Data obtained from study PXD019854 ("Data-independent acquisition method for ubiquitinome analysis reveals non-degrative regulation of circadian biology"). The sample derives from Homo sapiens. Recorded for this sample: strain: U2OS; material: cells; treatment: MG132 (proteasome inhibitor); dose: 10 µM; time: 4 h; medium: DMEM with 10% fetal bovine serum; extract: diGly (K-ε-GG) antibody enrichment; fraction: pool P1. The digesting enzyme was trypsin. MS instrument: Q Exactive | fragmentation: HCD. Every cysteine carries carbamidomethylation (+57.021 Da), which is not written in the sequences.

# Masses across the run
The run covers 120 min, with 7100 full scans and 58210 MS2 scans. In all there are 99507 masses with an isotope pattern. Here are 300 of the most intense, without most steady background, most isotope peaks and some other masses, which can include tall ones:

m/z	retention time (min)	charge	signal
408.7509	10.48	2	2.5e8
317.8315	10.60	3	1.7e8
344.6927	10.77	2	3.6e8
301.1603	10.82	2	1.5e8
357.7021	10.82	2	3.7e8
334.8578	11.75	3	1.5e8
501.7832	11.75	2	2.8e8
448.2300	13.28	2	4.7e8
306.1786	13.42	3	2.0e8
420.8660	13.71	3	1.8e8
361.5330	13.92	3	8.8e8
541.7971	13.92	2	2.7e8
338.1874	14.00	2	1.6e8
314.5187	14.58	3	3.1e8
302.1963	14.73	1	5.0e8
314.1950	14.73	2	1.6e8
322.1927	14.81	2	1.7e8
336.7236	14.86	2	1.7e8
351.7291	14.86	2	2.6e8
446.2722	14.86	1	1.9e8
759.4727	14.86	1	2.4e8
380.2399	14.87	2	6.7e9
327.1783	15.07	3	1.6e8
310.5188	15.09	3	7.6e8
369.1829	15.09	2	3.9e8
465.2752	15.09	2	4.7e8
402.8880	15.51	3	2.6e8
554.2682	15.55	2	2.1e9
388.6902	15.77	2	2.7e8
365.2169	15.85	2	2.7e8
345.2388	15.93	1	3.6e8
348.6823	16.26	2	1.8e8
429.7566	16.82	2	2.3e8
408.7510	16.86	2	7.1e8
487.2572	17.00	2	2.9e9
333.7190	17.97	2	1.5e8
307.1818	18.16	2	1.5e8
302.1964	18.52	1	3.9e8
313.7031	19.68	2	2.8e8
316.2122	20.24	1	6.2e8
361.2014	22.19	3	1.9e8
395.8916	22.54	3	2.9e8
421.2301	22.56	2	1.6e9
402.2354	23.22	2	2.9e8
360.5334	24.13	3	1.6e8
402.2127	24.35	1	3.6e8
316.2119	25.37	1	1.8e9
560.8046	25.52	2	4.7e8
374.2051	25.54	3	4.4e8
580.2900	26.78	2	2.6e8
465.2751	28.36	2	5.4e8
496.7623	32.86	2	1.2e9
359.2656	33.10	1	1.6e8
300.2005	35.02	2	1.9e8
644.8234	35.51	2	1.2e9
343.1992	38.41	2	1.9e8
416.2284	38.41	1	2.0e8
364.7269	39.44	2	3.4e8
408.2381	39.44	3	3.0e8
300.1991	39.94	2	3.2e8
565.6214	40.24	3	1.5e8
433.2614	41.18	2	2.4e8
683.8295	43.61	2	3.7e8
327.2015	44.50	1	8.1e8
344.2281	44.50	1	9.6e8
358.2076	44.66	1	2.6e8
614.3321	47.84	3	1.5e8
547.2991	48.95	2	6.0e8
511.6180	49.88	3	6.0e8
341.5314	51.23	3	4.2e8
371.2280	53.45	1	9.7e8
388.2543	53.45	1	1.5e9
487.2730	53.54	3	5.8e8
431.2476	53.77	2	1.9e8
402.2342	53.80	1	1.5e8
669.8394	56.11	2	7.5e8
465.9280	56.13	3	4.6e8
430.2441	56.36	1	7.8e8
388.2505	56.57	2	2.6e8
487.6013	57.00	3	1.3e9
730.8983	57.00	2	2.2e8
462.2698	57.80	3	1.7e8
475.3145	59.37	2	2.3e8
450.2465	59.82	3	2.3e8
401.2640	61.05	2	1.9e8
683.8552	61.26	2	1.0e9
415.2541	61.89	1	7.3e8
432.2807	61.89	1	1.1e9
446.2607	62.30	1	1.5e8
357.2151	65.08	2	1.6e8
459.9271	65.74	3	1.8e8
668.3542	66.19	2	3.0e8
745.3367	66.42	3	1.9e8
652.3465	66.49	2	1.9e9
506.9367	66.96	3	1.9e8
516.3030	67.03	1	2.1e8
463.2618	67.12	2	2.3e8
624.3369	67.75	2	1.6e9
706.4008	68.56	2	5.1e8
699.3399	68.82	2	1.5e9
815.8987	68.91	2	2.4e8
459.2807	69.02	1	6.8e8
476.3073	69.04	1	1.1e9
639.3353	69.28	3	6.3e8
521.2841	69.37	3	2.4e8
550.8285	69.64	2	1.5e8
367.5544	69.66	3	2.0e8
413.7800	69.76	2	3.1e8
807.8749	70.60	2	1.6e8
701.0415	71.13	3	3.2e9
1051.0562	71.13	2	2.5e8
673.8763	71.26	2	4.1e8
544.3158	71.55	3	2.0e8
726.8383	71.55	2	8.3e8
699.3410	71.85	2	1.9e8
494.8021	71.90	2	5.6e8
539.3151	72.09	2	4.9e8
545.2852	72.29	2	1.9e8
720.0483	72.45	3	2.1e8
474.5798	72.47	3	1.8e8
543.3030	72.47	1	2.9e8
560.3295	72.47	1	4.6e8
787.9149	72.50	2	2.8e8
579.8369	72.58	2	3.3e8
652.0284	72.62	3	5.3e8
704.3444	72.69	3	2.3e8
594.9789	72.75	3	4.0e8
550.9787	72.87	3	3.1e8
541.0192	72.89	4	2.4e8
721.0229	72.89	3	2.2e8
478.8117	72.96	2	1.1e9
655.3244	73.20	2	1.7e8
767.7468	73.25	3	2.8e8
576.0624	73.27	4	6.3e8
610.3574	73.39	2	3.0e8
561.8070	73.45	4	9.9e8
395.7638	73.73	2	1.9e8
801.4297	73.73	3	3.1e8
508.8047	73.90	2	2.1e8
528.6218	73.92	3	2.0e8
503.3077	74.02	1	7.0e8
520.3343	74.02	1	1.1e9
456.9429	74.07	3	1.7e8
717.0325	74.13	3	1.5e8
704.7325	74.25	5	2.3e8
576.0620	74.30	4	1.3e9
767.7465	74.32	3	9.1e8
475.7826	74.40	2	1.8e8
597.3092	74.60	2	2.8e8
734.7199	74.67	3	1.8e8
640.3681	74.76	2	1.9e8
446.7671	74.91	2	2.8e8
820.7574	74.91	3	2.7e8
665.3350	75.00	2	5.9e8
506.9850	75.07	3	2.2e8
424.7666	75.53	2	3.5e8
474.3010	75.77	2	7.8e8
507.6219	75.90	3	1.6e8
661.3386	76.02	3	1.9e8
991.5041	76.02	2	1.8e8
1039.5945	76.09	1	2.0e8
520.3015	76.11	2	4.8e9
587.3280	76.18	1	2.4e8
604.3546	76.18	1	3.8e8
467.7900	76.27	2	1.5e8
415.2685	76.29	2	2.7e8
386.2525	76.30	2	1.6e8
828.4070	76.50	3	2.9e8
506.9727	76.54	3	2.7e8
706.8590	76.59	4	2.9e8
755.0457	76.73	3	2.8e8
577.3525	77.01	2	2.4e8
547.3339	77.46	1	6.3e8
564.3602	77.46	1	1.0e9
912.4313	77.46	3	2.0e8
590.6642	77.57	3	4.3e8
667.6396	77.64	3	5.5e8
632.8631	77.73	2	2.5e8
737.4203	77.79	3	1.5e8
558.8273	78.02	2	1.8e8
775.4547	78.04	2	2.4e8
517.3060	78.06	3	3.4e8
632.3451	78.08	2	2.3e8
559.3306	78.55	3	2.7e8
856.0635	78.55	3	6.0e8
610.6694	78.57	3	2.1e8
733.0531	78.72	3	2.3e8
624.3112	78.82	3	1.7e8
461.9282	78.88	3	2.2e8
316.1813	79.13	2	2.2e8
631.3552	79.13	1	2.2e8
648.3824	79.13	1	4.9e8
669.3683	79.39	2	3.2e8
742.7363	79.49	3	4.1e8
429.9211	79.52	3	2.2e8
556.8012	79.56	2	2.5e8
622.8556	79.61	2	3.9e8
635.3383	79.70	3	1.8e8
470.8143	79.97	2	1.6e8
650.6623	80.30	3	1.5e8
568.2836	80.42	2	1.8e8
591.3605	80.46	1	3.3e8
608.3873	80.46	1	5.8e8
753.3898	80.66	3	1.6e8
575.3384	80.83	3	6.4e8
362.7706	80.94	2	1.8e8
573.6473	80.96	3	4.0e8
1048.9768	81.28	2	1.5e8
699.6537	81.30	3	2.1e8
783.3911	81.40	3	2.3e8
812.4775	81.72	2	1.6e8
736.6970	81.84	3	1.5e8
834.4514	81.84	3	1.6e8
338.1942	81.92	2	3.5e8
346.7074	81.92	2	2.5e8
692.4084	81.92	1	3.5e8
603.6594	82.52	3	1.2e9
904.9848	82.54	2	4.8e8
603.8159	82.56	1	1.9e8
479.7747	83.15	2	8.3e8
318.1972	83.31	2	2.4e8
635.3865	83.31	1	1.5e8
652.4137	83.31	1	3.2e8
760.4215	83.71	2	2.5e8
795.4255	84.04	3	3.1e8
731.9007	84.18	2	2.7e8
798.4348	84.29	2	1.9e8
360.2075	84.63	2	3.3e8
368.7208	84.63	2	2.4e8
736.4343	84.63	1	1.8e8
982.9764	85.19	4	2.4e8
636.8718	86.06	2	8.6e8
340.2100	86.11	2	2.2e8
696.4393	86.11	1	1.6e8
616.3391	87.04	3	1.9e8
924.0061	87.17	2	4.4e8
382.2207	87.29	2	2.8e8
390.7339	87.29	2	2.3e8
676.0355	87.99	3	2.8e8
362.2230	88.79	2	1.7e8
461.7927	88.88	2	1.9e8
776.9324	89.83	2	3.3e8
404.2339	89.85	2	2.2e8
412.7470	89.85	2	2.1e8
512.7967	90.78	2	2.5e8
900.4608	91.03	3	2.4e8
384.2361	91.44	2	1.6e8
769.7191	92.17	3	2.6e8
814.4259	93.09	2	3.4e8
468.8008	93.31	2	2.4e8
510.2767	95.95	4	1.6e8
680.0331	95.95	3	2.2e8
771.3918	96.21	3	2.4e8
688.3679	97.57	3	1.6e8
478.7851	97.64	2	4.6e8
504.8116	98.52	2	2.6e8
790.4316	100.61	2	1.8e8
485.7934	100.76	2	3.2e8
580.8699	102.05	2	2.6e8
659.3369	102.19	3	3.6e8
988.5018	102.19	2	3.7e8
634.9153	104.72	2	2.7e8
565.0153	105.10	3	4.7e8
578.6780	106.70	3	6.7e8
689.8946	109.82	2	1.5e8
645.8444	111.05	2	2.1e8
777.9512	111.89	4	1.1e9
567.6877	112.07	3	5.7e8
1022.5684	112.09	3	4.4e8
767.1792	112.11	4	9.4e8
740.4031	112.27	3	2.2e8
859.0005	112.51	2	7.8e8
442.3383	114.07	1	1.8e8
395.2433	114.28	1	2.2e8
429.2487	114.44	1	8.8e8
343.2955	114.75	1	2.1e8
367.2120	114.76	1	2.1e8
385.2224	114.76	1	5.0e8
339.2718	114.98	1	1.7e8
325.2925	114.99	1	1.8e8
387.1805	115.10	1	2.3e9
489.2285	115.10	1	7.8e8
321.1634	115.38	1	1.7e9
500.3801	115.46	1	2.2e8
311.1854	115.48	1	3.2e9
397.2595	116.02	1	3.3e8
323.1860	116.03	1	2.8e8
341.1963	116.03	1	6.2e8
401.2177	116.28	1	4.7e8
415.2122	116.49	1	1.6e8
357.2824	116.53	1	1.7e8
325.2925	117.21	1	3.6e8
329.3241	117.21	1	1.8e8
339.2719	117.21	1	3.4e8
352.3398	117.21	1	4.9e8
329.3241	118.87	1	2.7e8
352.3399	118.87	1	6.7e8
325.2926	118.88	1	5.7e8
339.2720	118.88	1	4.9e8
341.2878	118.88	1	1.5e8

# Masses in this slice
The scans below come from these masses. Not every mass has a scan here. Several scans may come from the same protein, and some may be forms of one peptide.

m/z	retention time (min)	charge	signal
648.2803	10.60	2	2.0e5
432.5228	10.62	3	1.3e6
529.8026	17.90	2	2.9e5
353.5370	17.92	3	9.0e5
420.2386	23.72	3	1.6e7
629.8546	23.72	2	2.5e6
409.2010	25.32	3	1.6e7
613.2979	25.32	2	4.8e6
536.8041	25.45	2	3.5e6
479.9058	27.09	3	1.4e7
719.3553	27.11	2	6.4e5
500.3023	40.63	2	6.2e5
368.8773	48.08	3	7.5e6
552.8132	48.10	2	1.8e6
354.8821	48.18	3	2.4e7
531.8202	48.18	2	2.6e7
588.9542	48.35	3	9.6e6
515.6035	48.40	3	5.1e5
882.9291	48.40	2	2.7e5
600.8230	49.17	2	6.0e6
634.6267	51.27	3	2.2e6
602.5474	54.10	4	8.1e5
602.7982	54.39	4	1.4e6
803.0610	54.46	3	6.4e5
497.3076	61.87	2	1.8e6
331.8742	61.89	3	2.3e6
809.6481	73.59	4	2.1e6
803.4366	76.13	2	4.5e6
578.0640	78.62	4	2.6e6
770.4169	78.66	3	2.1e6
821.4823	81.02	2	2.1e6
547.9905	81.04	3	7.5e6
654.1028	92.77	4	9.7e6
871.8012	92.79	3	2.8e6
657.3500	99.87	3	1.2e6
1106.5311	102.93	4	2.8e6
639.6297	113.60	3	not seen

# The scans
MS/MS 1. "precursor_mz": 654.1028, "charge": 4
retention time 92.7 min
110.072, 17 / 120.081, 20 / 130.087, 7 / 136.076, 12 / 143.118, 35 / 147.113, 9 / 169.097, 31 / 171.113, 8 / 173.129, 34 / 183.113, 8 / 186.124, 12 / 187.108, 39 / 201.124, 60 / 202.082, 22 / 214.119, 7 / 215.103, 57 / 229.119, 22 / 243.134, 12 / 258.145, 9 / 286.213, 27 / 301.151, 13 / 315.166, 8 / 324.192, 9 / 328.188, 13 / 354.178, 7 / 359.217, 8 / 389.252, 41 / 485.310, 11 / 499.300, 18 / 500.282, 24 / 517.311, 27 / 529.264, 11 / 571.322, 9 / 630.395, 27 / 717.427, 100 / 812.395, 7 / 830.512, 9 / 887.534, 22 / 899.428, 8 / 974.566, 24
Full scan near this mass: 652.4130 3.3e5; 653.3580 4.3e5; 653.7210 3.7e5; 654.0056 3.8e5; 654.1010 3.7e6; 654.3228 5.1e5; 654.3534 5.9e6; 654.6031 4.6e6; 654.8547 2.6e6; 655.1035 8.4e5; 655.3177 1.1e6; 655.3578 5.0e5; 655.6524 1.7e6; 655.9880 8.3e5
What it could be:
- VDLSNVLDLHAFDSLSGISLQK(+114.04)K (99%)
Peak identities: 717.427 = y5, 201.124 = int LS, 215.103 = b2, 389.252 = y2, 187.108 = a2, 143.118 = int GI-28, 173.129 = int LS-28, 630.395 = y4, 517.311 = y3, 974.566 = y8, 500.282 = y3-17, 202.082 = int SN, 887.534 = y7, 229.119 = int DL, 120.081 = imm(F), 499.300 = y3-18, 110.072 = imm(H), 301.151 = int SNV, 328.188 = b3, 186.124 = int NV-28, 529.264 = b5, 571.322 = int SLQK(+114.04), 830.512 = y6, 147.113 = y1, 258.145 = int LSG, 171.113 = int GI, 359.217 = y5^2, 315.166 = int LSN, 183.113 = int LS-18, 214.119 = int NV, 130.087 = y1-17

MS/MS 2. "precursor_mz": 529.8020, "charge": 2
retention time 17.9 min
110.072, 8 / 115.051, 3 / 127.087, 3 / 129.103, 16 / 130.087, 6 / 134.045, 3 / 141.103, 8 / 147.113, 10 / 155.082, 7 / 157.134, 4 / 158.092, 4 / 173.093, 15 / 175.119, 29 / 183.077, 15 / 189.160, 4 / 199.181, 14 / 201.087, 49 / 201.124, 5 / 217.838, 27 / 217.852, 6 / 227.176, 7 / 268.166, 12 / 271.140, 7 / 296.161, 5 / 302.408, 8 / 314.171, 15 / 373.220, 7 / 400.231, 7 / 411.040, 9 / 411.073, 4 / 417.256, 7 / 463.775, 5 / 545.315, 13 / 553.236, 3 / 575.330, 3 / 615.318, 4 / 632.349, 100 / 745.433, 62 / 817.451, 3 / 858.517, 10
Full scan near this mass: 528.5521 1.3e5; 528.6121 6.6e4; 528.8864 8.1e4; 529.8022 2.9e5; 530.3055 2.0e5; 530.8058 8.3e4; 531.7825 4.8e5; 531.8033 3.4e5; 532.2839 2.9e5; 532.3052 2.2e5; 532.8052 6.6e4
What it could be:
- EAIISQK(+114.04)R (99%)
Peak identities: 632.349 = y4, 745.433 = y5, 201.087 = b2, 175.119 = y1, 173.093 = a2, 314.171 = b3, 183.077 = b2-18, 199.181 = int II-28, 545.315 = y3, 858.517 = y6, 227.176 = int II, 400.231 = y2-17, 373.220 = y5^2, 417.256 = y2, 201.124 = int IS, 296.161 = b3-18, 615.318 = y4-17, 158.092 = y1-17

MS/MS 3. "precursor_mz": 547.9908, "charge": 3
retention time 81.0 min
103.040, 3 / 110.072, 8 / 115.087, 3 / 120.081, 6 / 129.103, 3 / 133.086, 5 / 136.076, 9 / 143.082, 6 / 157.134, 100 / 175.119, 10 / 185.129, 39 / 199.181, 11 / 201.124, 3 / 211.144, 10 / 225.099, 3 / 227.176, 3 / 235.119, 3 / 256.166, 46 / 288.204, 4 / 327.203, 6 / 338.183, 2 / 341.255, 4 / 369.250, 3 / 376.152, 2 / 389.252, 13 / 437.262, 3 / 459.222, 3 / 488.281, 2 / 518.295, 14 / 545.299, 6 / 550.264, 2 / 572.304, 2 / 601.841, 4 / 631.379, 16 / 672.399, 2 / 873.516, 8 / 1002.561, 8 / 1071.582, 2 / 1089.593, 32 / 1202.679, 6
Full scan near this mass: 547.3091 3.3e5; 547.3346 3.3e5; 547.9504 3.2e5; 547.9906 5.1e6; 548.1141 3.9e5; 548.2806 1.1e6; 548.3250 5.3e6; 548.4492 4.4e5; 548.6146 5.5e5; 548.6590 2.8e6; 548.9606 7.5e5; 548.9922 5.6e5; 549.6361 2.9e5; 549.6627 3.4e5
What it could be:
- AIAALISEK(+114.04)LETLR (99%)
Peak identities: 157.134 = a2, 256.166 = b3, 185.129 = b2, 1089.593 = y8, 631.379 = y5, 518.295 = y4, 389.252 = y3, 199.181 = int LI-28, 175.119 = y1, 873.516 = y6, 1002.561 = y7, 545.299 = y8^2, 327.203 = b4, 1202.679 = y9, 143.082 = int AA, 601.841 = y9^2, 288.204 = y2, 227.176 = int LI, 201.124 = int IS, 437.262 = y6^2, 459.222 = int SEK(+114.04), 115.087 = int AA-28, 369.250 = int IAAL, 1071.582 = y8-18, 572.304 = int ISEK(+114.04)

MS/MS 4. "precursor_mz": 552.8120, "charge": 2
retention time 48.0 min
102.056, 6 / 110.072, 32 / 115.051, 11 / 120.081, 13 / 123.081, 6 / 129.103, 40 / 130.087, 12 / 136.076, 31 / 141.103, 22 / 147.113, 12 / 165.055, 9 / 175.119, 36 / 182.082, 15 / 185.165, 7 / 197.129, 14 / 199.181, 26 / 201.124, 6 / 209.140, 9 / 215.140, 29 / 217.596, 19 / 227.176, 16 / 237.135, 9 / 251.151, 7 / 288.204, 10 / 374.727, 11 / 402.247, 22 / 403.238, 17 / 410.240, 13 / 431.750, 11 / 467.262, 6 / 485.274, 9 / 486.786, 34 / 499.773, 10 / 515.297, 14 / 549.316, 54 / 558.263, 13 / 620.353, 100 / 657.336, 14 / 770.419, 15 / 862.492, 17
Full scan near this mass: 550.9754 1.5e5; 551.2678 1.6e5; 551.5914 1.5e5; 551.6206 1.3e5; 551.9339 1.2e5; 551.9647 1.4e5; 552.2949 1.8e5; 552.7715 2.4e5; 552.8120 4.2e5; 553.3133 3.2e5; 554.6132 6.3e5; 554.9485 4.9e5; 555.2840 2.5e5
What it could be:
- ELK(+114.04)AFNIR (95%)
Peak identities: 620.353 = y5, 549.316 = y4, 175.119 = y1, 215.140 = a2, 402.247 = y3, 862.492 = y6, 120.081 = imm(F), 431.750 = y6^2, 288.204 = y2, 485.274 = b3, 467.262 = b3-18, 102.056 = a1

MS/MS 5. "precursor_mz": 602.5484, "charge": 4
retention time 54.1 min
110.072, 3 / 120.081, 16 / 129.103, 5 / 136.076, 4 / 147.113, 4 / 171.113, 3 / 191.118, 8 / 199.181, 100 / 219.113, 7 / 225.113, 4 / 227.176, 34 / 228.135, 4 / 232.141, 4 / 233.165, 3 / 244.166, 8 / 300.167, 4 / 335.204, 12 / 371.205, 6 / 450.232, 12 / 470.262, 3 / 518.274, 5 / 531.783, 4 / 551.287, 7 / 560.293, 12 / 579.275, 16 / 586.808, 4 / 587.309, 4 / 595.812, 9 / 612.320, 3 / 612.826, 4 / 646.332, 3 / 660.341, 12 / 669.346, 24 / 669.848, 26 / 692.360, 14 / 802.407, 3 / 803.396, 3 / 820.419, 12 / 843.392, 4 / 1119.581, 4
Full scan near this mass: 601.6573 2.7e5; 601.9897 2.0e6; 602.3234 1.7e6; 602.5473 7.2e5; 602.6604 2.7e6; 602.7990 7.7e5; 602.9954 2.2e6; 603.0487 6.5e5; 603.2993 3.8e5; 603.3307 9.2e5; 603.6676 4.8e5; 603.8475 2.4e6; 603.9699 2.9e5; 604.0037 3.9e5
What it could be:
- IIATAHIK(+114.04)CEDPTSYM(+15.99)EVAK (60%)
Peak identities: 199.181 = a2, 227.176 = b2, 692.360 = y6-64, 129.103 = y1-18, 147.113 = y1, 136.076 = imm(Y), 843.392 = y7, 110.072 = imm(H)

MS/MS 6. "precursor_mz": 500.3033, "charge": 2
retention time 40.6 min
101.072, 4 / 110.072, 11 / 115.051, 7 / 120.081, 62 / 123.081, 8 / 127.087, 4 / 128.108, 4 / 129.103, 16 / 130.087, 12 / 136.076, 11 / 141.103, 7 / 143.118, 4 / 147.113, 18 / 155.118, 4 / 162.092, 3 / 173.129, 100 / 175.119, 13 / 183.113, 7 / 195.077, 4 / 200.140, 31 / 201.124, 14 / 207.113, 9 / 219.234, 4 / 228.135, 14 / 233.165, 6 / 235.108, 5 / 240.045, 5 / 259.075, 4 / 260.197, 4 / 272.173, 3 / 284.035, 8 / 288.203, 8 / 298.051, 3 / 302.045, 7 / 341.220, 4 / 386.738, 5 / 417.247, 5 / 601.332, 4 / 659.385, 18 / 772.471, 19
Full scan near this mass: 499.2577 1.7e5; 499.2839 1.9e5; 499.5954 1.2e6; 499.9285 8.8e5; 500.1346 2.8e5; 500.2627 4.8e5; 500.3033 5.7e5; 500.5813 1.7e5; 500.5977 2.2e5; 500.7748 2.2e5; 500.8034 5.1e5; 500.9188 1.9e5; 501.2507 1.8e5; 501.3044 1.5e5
What it could be:
- NLIK(+114.04)ELR (99%)
Peak identities: 200.140 = a2, 772.471 = y5, 659.385 = y4, 228.135 = b2, 175.119 = y1, 288.203 = y2, 386.738 = y5^2, 417.247 = y3, 341.220 = b3

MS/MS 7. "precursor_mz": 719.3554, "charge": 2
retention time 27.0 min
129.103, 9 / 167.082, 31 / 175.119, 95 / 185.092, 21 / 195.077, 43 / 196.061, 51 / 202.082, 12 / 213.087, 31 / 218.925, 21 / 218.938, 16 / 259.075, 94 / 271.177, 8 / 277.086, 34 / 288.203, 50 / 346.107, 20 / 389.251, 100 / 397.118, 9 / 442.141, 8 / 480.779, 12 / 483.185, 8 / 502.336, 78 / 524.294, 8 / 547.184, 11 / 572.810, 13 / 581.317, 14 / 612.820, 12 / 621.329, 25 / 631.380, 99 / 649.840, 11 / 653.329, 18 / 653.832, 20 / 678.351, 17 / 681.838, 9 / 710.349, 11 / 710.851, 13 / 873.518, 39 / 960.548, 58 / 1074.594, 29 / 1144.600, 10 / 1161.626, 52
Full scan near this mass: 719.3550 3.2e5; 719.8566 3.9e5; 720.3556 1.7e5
What it could be:
- EM(+15.99)SNSK(+114.04)ELTLR (99%)
Peak identities: 389.251 = y3, 631.380 = y5, 175.119 = y1, 259.075 = b2-18, 502.336 = y4, 960.548 = y7, 1161.626 = y9, 288.203 = y2, 873.518 = y6, 277.086 = b2, 213.087 = b2-64, 1074.594 = y8, 346.107 = b3-18, 581.317 = y9^2, 710.851 = p-18^2 isotope, 202.082 = int SN, 480.779 = y7^2, 547.184 = b5-18, 710.349 = p-18^2, 1144.600 = y9-17, 271.177 = y2-17

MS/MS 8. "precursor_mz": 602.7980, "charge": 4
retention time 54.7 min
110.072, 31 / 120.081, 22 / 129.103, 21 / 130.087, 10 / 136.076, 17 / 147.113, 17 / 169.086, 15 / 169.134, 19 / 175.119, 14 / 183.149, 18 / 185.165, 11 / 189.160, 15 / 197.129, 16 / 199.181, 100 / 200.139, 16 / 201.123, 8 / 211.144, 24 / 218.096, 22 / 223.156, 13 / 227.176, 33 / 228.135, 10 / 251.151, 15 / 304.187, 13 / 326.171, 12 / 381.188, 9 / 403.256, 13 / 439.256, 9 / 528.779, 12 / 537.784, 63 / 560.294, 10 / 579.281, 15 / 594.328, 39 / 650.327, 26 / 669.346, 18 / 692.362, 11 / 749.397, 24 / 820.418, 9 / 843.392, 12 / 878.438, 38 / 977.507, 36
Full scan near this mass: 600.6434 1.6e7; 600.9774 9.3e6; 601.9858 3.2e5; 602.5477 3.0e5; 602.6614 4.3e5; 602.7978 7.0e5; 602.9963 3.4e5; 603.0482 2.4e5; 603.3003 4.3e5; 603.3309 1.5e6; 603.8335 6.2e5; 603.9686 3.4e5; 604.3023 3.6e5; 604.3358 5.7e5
What it could be:
- IIATAHIK(+114.04)CEDPTSYM(+15.99)EVAK via the M+1 peak (60%)
Peak identities: 199.181 = a2, 227.176 = b2, 110.072 = imm(H), 129.103 = y1-18, 136.076 = imm(Y), 147.113 = y1, 200.139 = y2-18, 304.187 = b6^2, 843.392 = y7, 692.362 = y6-64, 130.087 = y1-17, 381.188 = int ATAH, 201.123 = y2-17

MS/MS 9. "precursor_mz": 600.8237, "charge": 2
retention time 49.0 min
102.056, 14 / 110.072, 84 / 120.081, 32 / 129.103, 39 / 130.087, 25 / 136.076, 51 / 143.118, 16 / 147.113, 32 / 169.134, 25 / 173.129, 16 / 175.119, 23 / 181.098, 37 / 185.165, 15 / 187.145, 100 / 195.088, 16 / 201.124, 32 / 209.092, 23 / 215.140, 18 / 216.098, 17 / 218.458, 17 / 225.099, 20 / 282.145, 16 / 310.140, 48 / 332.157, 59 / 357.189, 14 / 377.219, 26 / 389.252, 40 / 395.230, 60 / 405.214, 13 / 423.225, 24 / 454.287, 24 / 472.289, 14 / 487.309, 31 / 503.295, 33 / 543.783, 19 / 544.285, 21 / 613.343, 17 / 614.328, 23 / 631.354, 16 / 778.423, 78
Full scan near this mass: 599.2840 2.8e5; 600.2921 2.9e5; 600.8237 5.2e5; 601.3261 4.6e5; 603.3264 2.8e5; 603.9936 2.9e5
What it could be:
- (-17.03)-QPTIFQNK(+114.04)K (99%)
Peak identities: 778.423 = y5, 395.230 = a4, 310.140 = b3, 389.252 = y2, 129.103 = y1-18, 181.098 = a2, 503.295 = y3, 120.081 = imm(F), 147.113 = y1, 130.087 = y1-17, 423.225 = b4, 614.328 = y4-17, 209.092 = b2, 613.343 = y4-18, 631.354 = y4, 282.145 = a3, 405.214 = b4-18

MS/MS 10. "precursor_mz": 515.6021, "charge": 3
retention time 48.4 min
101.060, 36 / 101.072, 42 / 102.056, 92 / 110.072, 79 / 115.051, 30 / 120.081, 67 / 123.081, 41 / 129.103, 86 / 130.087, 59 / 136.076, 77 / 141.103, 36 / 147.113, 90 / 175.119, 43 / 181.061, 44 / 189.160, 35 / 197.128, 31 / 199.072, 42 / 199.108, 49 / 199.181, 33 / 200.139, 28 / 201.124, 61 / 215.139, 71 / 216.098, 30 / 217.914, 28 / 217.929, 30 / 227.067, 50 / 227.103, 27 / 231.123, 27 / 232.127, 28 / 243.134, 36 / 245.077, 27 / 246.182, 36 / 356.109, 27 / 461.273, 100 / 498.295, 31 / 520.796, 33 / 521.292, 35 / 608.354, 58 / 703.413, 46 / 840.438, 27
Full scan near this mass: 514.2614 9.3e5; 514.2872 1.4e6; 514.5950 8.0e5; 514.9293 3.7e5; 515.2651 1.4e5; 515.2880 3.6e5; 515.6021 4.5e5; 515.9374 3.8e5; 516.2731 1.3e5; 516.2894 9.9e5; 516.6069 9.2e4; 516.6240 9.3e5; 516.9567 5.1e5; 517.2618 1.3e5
What it could be:
- EDEIQNLK(+114.04)SQVK (90%)
Peak identities: 461.273 = y4, 102.056 = a1, 147.113 = y1, 129.103 = y1-18, 130.087 = y1-17, 227.067 = b2-18, 703.413 = y5, 101.072 = imm(Q), 246.182 = y2, 521.292 = y8-17^2, 520.796 = y8-18^2, 356.109 = b3-18, 245.077 = b2

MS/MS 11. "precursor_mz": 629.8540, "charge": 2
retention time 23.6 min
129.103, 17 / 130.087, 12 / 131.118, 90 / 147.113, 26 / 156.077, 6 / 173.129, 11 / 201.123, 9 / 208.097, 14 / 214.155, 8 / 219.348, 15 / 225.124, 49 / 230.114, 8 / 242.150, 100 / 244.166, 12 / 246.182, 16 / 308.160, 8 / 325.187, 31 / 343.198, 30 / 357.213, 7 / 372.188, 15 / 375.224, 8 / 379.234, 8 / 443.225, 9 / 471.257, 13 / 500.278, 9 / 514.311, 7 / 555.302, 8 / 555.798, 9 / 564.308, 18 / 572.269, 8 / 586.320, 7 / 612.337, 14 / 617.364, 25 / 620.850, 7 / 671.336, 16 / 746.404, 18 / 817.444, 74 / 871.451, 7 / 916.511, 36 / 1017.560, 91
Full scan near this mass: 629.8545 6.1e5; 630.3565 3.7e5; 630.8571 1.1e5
What it could be:
- LQTVAEK(+114.04)EVK (99%)
Peak identities: 242.150 = b2, 1017.560 = y8, 817.444 = y6, 225.124 = b2-17, 916.511 = y7, 325.187 = b3-18, 343.198 = b3, 147.113 = y1, 617.364 = y4, 564.308 = y9-18^2, 746.404 = y5, 129.103 = y1-18, 246.182 = y2, 372.188 = int EK(+114.04), 471.257 = int K(+114.04)EV, 130.087 = y1-17, 173.129 = int TV-28, 443.225 = int AEK(+114.04), 500.278 = y8-18^2, 201.123 = int TV, 572.269 = int AEK(+114.04)E, 214.155 = a2, 230.114 = int QT, 375.224 = y3, 357.213 = y3-18, 620.850 = p-18^2

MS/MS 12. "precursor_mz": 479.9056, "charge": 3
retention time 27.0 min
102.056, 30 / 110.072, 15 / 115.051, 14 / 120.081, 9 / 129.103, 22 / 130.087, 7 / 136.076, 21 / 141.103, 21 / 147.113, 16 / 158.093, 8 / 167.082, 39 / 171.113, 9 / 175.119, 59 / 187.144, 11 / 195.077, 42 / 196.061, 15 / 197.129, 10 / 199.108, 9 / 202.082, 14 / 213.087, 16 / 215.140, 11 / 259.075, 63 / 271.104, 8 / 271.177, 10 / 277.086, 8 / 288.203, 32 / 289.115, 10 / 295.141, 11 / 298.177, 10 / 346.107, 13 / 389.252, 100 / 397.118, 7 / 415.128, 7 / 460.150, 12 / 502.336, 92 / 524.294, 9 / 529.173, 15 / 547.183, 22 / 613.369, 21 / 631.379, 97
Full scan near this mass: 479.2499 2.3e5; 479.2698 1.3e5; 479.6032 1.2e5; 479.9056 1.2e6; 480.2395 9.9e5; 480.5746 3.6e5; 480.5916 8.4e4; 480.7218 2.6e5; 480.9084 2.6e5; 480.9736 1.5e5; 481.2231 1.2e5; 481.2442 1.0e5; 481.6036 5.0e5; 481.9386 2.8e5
Same neutral mass as scan 7, at another charge and at about the same time. Recurring here: scan 7's b2, y1, y2, y3, y4 and y5.
What it could be:
- EM(+15.99)SNSK(+114.04)ELTLR (99%)
Peak identities: 389.252 = y3, 631.379 = y5, 502.336 = y4, 259.075 = b2-18, 175.119 = y1, 288.203 = y2, 102.056 = a1, 547.183 = b5-18, 613.369 = y5-18, 213.087 = b2-64, 202.082 = int SN, 346.107 = b3-18, 460.150 = b4-18, 187.144 = int LT-28, 215.140 = int LT, 271.177 = y2-17, 197.129 = int LT-18, 289.115 = int SNS, 271.104 = int SNS-18, 158.093 = y1-17, 277.086 = b2

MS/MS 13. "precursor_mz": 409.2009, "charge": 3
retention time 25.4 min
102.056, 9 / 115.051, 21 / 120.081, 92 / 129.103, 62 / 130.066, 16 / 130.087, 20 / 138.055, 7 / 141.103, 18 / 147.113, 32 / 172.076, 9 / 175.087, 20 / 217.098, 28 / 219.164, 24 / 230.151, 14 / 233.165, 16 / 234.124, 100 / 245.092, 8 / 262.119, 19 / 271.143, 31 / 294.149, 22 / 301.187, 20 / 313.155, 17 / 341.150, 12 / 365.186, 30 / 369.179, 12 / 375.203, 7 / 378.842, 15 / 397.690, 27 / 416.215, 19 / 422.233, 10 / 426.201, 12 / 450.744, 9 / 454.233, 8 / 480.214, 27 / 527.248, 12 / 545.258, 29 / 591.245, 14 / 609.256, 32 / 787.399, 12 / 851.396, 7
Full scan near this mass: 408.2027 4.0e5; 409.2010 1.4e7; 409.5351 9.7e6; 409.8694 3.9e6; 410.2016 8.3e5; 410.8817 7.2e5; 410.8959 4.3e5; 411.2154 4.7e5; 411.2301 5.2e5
What it could be:
- NFLK(+114.04)EDAM(+15.99)K (99%)
Peak identities: 234.124 = a2, 120.081 = imm(F), 129.103 = y1-18, 147.113 = y1, 609.256 = y5, 365.186 = y3, 545.258 = y5-64, 480.214 = y4, 294.149 = y2, 301.187 = y3-64, 130.087 = y1-17, 416.215 = y4-64, 262.119 = b2, 230.151 = y2-64, 591.245 = y5-18, 787.399 = y6-64, 426.201 = y6^2, 102.056 = imm(E), 245.092 = b2-17, 851.396 = y6, 375.203 = b3

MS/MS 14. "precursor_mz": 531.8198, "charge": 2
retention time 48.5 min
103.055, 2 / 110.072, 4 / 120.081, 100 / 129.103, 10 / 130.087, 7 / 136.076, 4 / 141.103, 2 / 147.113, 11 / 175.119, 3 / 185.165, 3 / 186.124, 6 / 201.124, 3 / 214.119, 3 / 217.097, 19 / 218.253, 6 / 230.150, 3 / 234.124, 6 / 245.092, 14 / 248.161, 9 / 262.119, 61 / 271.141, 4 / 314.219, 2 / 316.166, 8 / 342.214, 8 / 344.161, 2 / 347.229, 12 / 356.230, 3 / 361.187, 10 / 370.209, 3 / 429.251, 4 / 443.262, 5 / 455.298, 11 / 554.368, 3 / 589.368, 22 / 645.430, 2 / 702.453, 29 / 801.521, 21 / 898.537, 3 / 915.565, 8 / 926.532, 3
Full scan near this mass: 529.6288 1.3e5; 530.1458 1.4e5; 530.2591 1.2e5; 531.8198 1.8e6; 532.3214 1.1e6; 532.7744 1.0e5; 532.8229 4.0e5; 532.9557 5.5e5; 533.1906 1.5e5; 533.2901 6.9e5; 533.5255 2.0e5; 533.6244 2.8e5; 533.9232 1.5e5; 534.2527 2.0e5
What it could be:
- FNVLK(+114.04)VTK (99%)
Peak identities: 120.081 = imm(F), 262.119 = b2, 702.453 = y5, 589.368 = y4, 801.521 = y6, 245.092 = b2-17, 347.229 = y3, 455.298 = int VLK(+114.04), 147.113 = y1, 129.103 = y1-18, 361.187 = b3, 248.161 = y2, 915.565 = y7, 342.214 = int K(+114.04)V, 130.087 = y1-17, 186.124 = int NV-28, 234.124 = a2, 443.262 = int K(+114.04)VT, 356.230 = int LK(+114.04), 214.119 = int NV, 230.150 = y2-18, 554.368 = int VLK(+114.04)V, 898.537 = y7-17, 201.124 = int VT, 314.219 = int K(+114.04)V-28, 344.161 = b3-17

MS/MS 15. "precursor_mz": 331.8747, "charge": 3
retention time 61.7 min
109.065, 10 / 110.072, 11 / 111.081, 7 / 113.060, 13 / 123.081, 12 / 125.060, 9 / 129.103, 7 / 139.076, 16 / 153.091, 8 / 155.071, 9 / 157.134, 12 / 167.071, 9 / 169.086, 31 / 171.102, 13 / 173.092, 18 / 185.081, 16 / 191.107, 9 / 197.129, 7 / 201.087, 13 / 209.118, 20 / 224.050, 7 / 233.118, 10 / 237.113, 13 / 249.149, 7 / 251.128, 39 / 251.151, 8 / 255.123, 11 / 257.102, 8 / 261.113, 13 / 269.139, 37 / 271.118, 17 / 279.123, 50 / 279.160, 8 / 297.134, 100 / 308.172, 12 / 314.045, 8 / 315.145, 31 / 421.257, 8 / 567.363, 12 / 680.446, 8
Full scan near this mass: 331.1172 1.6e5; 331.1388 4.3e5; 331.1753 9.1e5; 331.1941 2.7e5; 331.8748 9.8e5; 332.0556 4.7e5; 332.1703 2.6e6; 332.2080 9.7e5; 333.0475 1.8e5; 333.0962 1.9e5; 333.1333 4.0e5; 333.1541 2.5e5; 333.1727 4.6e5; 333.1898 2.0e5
What it could be:
- LAELGLHLK (90%)
Peak identities: 157.134 = a2, 567.363 = y5, 110.072 = imm(H), 680.446 = y6, 129.103 = y1-18

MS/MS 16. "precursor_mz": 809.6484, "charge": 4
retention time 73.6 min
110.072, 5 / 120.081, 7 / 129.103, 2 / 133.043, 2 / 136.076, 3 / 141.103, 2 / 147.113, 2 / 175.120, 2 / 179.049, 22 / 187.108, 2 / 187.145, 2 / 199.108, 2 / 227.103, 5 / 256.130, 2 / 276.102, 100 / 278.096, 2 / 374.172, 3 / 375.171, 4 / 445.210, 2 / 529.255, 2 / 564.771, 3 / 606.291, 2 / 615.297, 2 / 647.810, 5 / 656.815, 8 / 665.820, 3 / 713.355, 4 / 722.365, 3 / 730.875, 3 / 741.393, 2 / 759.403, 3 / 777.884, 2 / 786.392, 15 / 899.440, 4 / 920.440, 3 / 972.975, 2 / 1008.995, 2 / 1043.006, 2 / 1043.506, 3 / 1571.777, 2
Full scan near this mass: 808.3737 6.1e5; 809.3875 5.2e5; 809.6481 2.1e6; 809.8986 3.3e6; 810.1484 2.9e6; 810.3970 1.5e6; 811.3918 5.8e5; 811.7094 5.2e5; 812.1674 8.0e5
What it could be:
- DVFHNHGIHATTIQPEFASVGSK(+114.04)SSVVPC (90%)
Peak identities: 276.102 = y2, 179.049 = y1, 786.392 = b14^2, 656.815 = b12-18^2, 120.081 = imm(F), 110.072 = imm(H), 227.103 = int PE, 375.171 = y3, 713.355 = b13-18^2, 899.440 = b16^2, 665.820 = b12^2, 374.172 = int PEF, 564.771 = b10^2, 722.365 = b13^2, 1043.506 = b19-18^2 isotope, 920.440 = b8, 1571.777 = b14, 529.255 = b9^2, 777.884 = b14-17^2, 187.108 = a2, 606.291 = b11-18^2, 445.210 = int PEFA, 615.297 = b11^2, 199.108 = int PE-28, 1043.006 = b19-18^2, 133.043 = imm(C(cam)), 972.975 = b17^2

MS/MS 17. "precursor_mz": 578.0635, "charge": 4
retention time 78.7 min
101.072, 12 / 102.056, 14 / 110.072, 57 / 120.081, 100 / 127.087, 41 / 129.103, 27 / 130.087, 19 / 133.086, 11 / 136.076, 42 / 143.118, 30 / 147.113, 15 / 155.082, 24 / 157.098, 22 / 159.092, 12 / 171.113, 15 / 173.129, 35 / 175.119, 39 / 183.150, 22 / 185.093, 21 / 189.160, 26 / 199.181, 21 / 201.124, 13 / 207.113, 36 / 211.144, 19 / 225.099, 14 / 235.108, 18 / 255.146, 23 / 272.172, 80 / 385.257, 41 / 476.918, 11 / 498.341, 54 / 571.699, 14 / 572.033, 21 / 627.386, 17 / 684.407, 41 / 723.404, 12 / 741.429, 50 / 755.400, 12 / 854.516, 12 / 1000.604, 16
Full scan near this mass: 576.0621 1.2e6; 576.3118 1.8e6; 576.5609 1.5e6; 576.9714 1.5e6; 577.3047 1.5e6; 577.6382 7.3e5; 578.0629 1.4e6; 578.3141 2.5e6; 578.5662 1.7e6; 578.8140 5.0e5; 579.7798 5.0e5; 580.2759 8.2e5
What it could be:
- LPSFELLHK(+114.04)EM(+15.99)LGGEIIPR (99%)
Peak identities: 120.081 = imm(F), 272.172 = y2, 110.072 = imm(H), 498.341 = y4, 741.429 = y7, 385.257 = y3, 684.407 = y6, 175.119 = y1, 207.113 = int SF-28, 143.118 = int LG-28, 255.146 = y2-17, 157.098 = int PS-28, 183.150 = a2, 185.093 = int PS, 211.144 = b2, 235.108 = int SF, 627.386 = y5, 171.113 = int LG, 102.056 = imm(E), 755.400 = y12^2, 854.516 = y8

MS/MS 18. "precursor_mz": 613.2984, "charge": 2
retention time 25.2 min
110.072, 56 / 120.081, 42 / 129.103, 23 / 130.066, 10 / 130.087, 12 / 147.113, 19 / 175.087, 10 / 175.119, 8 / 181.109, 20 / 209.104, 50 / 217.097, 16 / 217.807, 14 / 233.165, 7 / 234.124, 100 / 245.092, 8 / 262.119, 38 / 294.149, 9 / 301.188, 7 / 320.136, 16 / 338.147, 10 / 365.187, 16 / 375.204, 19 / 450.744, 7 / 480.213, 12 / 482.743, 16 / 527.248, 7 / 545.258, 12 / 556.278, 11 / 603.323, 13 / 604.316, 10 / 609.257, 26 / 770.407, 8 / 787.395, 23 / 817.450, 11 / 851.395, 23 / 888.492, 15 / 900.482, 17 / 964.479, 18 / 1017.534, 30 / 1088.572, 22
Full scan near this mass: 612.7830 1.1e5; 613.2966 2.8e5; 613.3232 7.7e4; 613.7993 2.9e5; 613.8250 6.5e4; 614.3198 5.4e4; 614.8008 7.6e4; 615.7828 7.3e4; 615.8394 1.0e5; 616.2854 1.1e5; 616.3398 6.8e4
Same neutral mass as scan 13, at another charge and at about the same time. Recurring here: that scan's b2, b3, y1, y2, y3, y4, y5 and y6.
What it could be:
- NFLK(+114.04)EDAM(+15.99)K (99%)
Peak identities: 234.124 = a2, 120.081 = imm(F), 262.119 = b2, 609.257 = y5, 851.395 = y6, 787.395 = y6-64, 129.103 = y1-18, 147.113 = y1, 375.204 = b3, 964.479 = y7, 900.482 = y7-64, 365.187 = y3, 482.743 = y7^2, 545.258 = y5-64, 130.087 = y1-17, 480.213 = y4, 556.278 = y8^2, 294.149 = y2, 245.092 = b2-17, 301.188 = y3-64, 450.744 = y7-64^2

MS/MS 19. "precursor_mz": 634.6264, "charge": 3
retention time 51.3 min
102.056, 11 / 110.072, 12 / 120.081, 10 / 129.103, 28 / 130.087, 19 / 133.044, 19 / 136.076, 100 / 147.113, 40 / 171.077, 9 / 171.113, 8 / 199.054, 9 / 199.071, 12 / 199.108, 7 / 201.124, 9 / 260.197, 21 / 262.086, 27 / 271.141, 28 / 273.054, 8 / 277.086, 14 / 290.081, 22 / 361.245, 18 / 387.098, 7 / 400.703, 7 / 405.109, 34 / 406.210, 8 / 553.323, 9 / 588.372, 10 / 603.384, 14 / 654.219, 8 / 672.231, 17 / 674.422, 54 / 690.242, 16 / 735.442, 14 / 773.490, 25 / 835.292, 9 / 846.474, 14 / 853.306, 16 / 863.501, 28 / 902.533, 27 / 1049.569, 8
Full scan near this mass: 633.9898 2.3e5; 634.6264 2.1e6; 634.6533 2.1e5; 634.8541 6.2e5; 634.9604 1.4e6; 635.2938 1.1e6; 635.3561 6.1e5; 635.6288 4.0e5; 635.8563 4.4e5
What it could be:
- CEDPTSYM(+15.99)EVAK(+114.04)TIK (99%)
Peak identities: 136.076 = imm(Y), 674.422 = y5, 147.113 = y1, 405.109 = b3, 129.103 = y1-18, 262.086 = a2, 902.533 = y7, 773.490 = y6, 290.081 = b2, 260.197 = y2, 130.087 = y1-17, 133.044 = a1, 361.245 = y3, 672.231 = b6-18, 853.306 = b7, 690.242 = b6, 603.384 = y4, 277.086 = int M(+15.99)E, 102.056 = imm(E), 835.292 = b7-18, 1049.569 = y8, 171.113 = int VA, 199.108 = int PT, 387.098 = b3-18

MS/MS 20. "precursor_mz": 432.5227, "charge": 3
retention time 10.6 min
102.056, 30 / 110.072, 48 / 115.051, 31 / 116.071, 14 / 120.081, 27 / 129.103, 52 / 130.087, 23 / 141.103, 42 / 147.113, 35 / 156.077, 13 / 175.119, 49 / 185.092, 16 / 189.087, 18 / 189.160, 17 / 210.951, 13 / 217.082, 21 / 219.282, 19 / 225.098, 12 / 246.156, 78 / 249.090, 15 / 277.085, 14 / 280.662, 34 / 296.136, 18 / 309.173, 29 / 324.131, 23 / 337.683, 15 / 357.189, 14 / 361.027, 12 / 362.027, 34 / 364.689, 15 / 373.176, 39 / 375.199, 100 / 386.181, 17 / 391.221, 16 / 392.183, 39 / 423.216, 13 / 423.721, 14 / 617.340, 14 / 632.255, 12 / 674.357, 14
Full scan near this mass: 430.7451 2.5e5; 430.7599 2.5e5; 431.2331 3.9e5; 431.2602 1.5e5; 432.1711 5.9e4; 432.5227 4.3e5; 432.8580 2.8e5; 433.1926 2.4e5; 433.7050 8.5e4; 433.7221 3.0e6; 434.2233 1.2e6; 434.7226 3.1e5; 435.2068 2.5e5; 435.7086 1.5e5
What it could be:
- M(+15.99)ESEEGK(+114.04)EAR (99%)
Peak identities: 375.199 = y3, 246.156 = y2, 175.119 = y1, 102.056 = imm(E), 309.173 = y4^2, 249.090 = a2, 337.683 = y5^2, 277.085 = b2, 357.189 = y3-18, 617.340 = y4, 674.357 = y5

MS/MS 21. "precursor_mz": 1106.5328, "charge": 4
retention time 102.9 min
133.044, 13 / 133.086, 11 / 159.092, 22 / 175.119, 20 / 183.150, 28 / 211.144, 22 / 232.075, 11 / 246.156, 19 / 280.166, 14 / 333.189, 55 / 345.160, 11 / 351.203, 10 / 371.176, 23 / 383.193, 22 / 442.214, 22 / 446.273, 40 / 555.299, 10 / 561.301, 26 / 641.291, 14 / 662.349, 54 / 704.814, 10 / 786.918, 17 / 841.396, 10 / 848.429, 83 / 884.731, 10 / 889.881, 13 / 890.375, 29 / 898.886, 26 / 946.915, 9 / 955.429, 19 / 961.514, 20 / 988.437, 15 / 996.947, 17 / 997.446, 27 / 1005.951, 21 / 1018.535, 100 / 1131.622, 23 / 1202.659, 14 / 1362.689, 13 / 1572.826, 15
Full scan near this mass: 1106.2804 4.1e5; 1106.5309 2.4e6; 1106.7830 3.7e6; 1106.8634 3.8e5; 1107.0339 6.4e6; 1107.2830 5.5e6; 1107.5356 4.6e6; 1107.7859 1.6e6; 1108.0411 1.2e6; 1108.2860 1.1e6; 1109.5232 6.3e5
What it could be:
- QISHTEM(+15.99)EHEVACLDITPLGDSNGLSPLCAIGLWTDISAR (90%)
Peak identities: 1018.535 = y9, 848.429 = y7, 333.189 = y3, 662.349 = y6, 446.273 = y4, 890.375 = b15-17^2, 183.150 = int PL-28, 997.446 = b17-17^2, 898.886 = b15^2, 561.301 = y5, 371.176 = int PLC, 1131.622 = y10, 442.214 = int PLCA, 211.144 = int PL, 159.092 = imm(W), 383.193 = int PLGD, 1005.951 = b17^2, 961.514 = y8, 175.119 = y1, 246.156 = y2, 955.429 = b16^2, 786.918 = y14^2, 996.947 = b17-18^2, 1572.826 = y14, 1202.659 = y11, 133.044 = imm(C(cam)), 1362.689 = y12, 889.881 = b15-18^2, 345.160 = int ACL, 232.075 = int AC, 555.299 = int PLCAI, 704.814 = b12^2, 946.915 = b16-17^2

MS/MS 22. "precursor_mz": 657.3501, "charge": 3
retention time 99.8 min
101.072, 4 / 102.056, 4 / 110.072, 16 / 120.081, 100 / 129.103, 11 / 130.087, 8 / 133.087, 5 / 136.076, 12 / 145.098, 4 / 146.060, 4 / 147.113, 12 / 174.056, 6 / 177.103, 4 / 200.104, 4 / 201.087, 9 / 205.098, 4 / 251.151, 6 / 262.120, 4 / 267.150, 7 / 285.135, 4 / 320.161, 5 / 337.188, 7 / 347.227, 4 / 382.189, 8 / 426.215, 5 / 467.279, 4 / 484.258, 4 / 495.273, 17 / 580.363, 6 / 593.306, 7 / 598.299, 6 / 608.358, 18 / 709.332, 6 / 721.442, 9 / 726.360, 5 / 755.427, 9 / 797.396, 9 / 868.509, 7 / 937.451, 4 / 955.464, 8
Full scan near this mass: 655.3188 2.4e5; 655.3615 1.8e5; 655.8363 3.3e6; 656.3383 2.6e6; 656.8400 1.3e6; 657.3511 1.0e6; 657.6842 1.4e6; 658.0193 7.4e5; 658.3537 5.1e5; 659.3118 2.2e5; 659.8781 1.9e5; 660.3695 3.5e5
What it could be: unknown

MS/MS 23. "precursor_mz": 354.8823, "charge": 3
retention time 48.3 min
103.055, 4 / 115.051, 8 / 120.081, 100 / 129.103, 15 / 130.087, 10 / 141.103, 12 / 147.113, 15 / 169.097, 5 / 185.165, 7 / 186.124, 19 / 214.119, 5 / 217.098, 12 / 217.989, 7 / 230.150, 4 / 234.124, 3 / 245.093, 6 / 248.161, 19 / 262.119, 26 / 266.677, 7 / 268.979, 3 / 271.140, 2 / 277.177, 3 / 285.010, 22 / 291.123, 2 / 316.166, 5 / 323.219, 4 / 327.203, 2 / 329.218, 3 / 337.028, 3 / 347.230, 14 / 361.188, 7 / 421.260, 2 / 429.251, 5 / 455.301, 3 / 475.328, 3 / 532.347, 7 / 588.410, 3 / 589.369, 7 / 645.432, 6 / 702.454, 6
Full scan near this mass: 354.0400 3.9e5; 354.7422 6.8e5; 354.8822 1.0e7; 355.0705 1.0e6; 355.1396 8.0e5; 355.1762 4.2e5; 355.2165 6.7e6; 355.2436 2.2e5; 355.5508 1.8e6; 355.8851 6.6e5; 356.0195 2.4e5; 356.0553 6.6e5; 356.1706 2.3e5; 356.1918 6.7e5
Same neutral mass as scan 14, in a different charge state and at about the same time. Recurring here: that scan's b2, b3, y1, y2, y3, y4 and y5.
What it could be:
- FNVLK(+114.04)VTK (99%)
Peak identities: 120.081 = imm(F), 262.119 = b2, 248.161 = y2, 186.124 = int NV-28, 129.103 = y1-18, 147.113 = y1, 347.230 = y3, 130.087 = y1-17, 589.369 = y4, 361.188 = b3, 702.454 = y5, 245.093 = b2-17, 214.119 = int NV, 230.150 = y2-18, 234.124 = a2, 329.218 = y3-18, 455.301 = int VLK(+114.04), 327.203 = int NVL

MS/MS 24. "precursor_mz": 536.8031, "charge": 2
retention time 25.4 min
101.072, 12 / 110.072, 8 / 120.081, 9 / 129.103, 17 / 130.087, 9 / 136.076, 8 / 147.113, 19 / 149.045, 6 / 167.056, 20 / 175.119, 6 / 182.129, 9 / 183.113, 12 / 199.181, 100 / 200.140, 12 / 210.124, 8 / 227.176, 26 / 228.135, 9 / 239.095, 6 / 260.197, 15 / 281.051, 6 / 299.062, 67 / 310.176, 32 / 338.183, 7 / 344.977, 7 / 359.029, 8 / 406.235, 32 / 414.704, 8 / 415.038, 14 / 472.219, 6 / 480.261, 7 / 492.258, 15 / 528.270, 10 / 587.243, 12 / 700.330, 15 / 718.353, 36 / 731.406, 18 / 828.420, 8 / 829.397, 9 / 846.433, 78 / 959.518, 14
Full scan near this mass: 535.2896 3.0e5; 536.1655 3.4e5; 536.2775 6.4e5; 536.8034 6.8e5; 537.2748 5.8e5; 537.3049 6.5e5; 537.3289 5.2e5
What it could be:
- NLDK(+114.04)DILK (70%)
Peak identities: 147.113 = y1, 129.103 = y1-18, 260.197 = y2, 700.330 = b5, 200.140 = a2, 228.135 = b2, 130.087 = y1-17, 210.124 = b2-18

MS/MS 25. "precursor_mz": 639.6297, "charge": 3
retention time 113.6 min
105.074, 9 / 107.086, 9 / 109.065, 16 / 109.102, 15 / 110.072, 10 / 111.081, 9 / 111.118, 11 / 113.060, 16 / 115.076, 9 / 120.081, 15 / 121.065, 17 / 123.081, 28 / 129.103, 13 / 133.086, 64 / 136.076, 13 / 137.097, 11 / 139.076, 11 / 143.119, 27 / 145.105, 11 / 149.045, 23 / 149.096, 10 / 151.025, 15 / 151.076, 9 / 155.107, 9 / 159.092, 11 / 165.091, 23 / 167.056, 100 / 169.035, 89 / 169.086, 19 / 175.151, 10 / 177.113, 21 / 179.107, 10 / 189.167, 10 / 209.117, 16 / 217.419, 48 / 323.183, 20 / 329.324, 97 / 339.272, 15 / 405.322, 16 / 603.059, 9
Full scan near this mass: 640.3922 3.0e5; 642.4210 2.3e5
What it could be: none found

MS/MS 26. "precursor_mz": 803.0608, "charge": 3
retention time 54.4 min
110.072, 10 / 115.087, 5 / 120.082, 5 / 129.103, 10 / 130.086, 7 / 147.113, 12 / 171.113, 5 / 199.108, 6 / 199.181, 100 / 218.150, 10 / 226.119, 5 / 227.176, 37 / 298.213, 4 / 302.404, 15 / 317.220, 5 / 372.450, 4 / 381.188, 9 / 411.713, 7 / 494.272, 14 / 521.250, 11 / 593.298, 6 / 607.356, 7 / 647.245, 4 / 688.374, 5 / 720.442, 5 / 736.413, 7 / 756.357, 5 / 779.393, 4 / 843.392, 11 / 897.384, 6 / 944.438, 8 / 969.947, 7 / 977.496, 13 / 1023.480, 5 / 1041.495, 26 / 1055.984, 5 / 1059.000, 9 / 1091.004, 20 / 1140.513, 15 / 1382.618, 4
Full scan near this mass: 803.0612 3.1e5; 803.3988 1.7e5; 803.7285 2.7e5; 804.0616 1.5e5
What it could be:
- IIATAHIK(+114.04)CEDPTSYM(+15.99)EVAK (99%)
Peak identities: 199.181 = a2, 227.176 = b2, 1041.495 = y9, 1091.004 = y18^2, 977.496 = y9-64, 147.113 = y1, 521.250 = y9^2, 843.392 = y7, 129.103 = y1-18, 110.072 = imm(H), 218.150 = y2, 381.188 = int ATAH, 1059.000 = y18-64^2, 944.438 = y8, 130.086 = y1-17, 607.356 = b6, 199.108 = int PT, 593.298 = y5, 171.113 = int VA, 756.357 = y6, 317.220 = y3, 1023.480 = y9-18, 720.442 = b7, 647.245 = int K(+114.04)CED, 298.213 = b3, 779.393 = y7-64

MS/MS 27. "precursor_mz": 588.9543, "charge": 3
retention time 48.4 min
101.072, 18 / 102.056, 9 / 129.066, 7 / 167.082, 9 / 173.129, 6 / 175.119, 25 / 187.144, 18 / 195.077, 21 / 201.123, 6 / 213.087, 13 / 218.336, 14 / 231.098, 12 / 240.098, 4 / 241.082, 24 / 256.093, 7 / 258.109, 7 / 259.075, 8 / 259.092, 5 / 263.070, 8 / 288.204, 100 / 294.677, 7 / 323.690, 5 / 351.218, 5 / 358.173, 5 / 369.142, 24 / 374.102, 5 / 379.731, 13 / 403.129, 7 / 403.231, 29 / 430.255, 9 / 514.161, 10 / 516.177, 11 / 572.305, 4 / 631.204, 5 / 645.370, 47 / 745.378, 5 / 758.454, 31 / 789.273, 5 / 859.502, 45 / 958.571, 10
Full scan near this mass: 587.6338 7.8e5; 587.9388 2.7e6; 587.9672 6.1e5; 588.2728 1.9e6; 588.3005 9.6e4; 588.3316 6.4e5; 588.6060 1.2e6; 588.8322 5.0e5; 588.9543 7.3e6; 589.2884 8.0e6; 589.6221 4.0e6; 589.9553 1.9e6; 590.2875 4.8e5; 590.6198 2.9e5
What it could be:
- EEQM(+15.99)DGTVTLK(+114.04)DLR (99%)
Peak identities: 288.204 = y2, 645.370 = y4, 859.502 = y6, 758.454 = y5, 403.231 = y3, 175.119 = y1, 241.082 = b2-18, 369.142 = b3-18, 101.072 = imm(Q), 379.731 = y5^2, 231.098 = a2, 516.177 = b4-18, 958.571 = y7, 102.056 = a1, 430.255 = y6^2, 263.070 = int M(+15.99)D, 258.109 = int EQ, 201.123 = int TV, 173.129 = int TV-28, 745.378 = y12-17^2, 631.204 = b5-18, 789.273 = b7-18, 259.092 = b2, 358.173 = int K(+114.04)D, 240.098 = int EQ-18, 572.305 = int TLK(+114.04)D

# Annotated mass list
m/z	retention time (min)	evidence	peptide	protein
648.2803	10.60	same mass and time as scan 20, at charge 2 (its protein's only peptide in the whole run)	M(+15.99)ESEEGK(+114.04)EAR	PML (rests on one peptide)
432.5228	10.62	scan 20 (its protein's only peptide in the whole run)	M(+15.99)ESEEGK(+114.04)EAR	PML (rests on one peptide)
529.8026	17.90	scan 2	EAIISQK(+114.04)R	PDE2A
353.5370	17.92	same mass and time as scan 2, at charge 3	EAIISQK(+114.04)R	PDE2A
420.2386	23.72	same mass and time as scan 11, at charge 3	LQTVAEK(+114.04)EVK	DDB1
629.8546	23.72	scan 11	LQTVAEK(+114.04)EVK	DDB1
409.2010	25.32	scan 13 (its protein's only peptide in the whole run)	NFLK(+114.04)EDAM(+15.99)K	MICA (rests on one peptide)
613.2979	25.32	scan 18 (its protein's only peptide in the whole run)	NFLK(+114.04)EDAM(+15.99)K	MICA (rests on one peptide)
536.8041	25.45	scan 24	NLDK(+114.04)DILK (uncertain)	ZNG1E (or a close relative), if the peptide is right
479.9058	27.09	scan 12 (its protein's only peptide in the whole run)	EM(+15.99)SNSK(+114.04)ELTLR	ADRA1B (rests on one peptide)
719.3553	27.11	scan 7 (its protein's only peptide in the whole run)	EM(+15.99)SNSK(+114.04)ELTLR	ADRA1B (rests on one peptide)
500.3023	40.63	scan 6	NLIK(+114.04)ELR	SLC30A1
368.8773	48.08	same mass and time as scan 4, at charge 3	ELK(+114.04)AFNIR	DDB1
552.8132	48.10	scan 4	ELK(+114.04)AFNIR	DDB1
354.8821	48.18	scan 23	FNVLK(+114.04)VTK	RPS11
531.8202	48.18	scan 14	FNVLK(+114.04)VTK	RPS11
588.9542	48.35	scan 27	EEQM(+15.99)DGTVTLK(+114.04)DLR	DDB1
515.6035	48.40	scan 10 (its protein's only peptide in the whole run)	EDEIQNLK(+114.04)SQVK	TEX9 (rests on one peptide)
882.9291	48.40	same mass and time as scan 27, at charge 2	EEQM(+15.99)DGTVTLK(+114.04)DLR	DDB1
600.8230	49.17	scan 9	(-17.03)-QPTIFQNK(+114.04)K	RPS11
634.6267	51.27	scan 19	CEDPTSYM(+15.99)EVAK(+114.04)TIK	SLC30A1
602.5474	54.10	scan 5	IIATAHIK(+114.04)CEDPTSYM(+15.99)EVAK (uncertain)	SLC30A1, if the peptide is right
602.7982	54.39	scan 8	IIATAHIK(+114.04)CEDPTSYM(+15.99)EVAK via the M+1 peak (uncertain)	SLC30A1, if the peptide is right
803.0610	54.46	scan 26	IIATAHIK(+114.04)CEDPTSYM(+15.99)EVAK	SLC30A1
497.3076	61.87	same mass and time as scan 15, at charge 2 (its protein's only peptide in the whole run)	LAELGLHLK	CALCOCO1 (rests on one peptide)
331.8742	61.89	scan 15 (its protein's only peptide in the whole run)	LAELGLHLK	CALCOCO1 (rests on one peptide)
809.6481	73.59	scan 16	DVFHNHGIHATTIQPEFASVGSK(+114.04)SSVVPC	SLC30A1
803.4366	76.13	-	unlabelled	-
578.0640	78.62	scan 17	LPSFELLHK(+114.04)EM(+15.99)LGGEIIPR	DDB1
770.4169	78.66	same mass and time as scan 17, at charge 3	LPSFELLHK(+114.04)EM(+15.99)LGGEIIPR	DDB1
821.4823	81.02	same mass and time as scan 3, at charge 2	AIAALISEK(+114.04)LETLR	DNAJC10
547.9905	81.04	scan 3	AIAALISEK(+114.04)LETLR	DNAJC10
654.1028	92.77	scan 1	VDLSNVLDLHAFDSLSGISLQK(+114.04)K	ZNG1E (or a close relative)
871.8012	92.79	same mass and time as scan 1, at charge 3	VDLSNVLDLHAFDSLSGISLQK(+114.04)K	ZNG1E (or a close relative)
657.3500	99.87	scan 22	unlabelled	-
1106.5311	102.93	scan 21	QISHTEM(+15.99)EHEVACLDITPLGDSNGLSPLCAIGLWTDISAR	DDB1
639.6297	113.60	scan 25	unlabelled	-

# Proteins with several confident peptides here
- Scans 4, 11, 17, 21 and 27: 5 peptides of DNA damage-binding protein 1 (DDB1, Q16531). These scans cover residues 151-158, 288-301, 528-567, 571-589 and 858-867 of its 1140 residues.
- Scans 6, 16, 19 and 26: 4 peptides of Proton-coupled zinc antiporter SLC30A1 (SLC30A1, Q9Y6M5). These scans cover residues 355-361 and 382-433 of its 507 residues. Scans 5 and 8 may belong here too.
- Scans 9, 14 and 23: 2 peptides of Small ribosomal subunit protein uS17 (RPS11, P62280). These scans cover residues 13-21 and 140-147 of its 158 residues.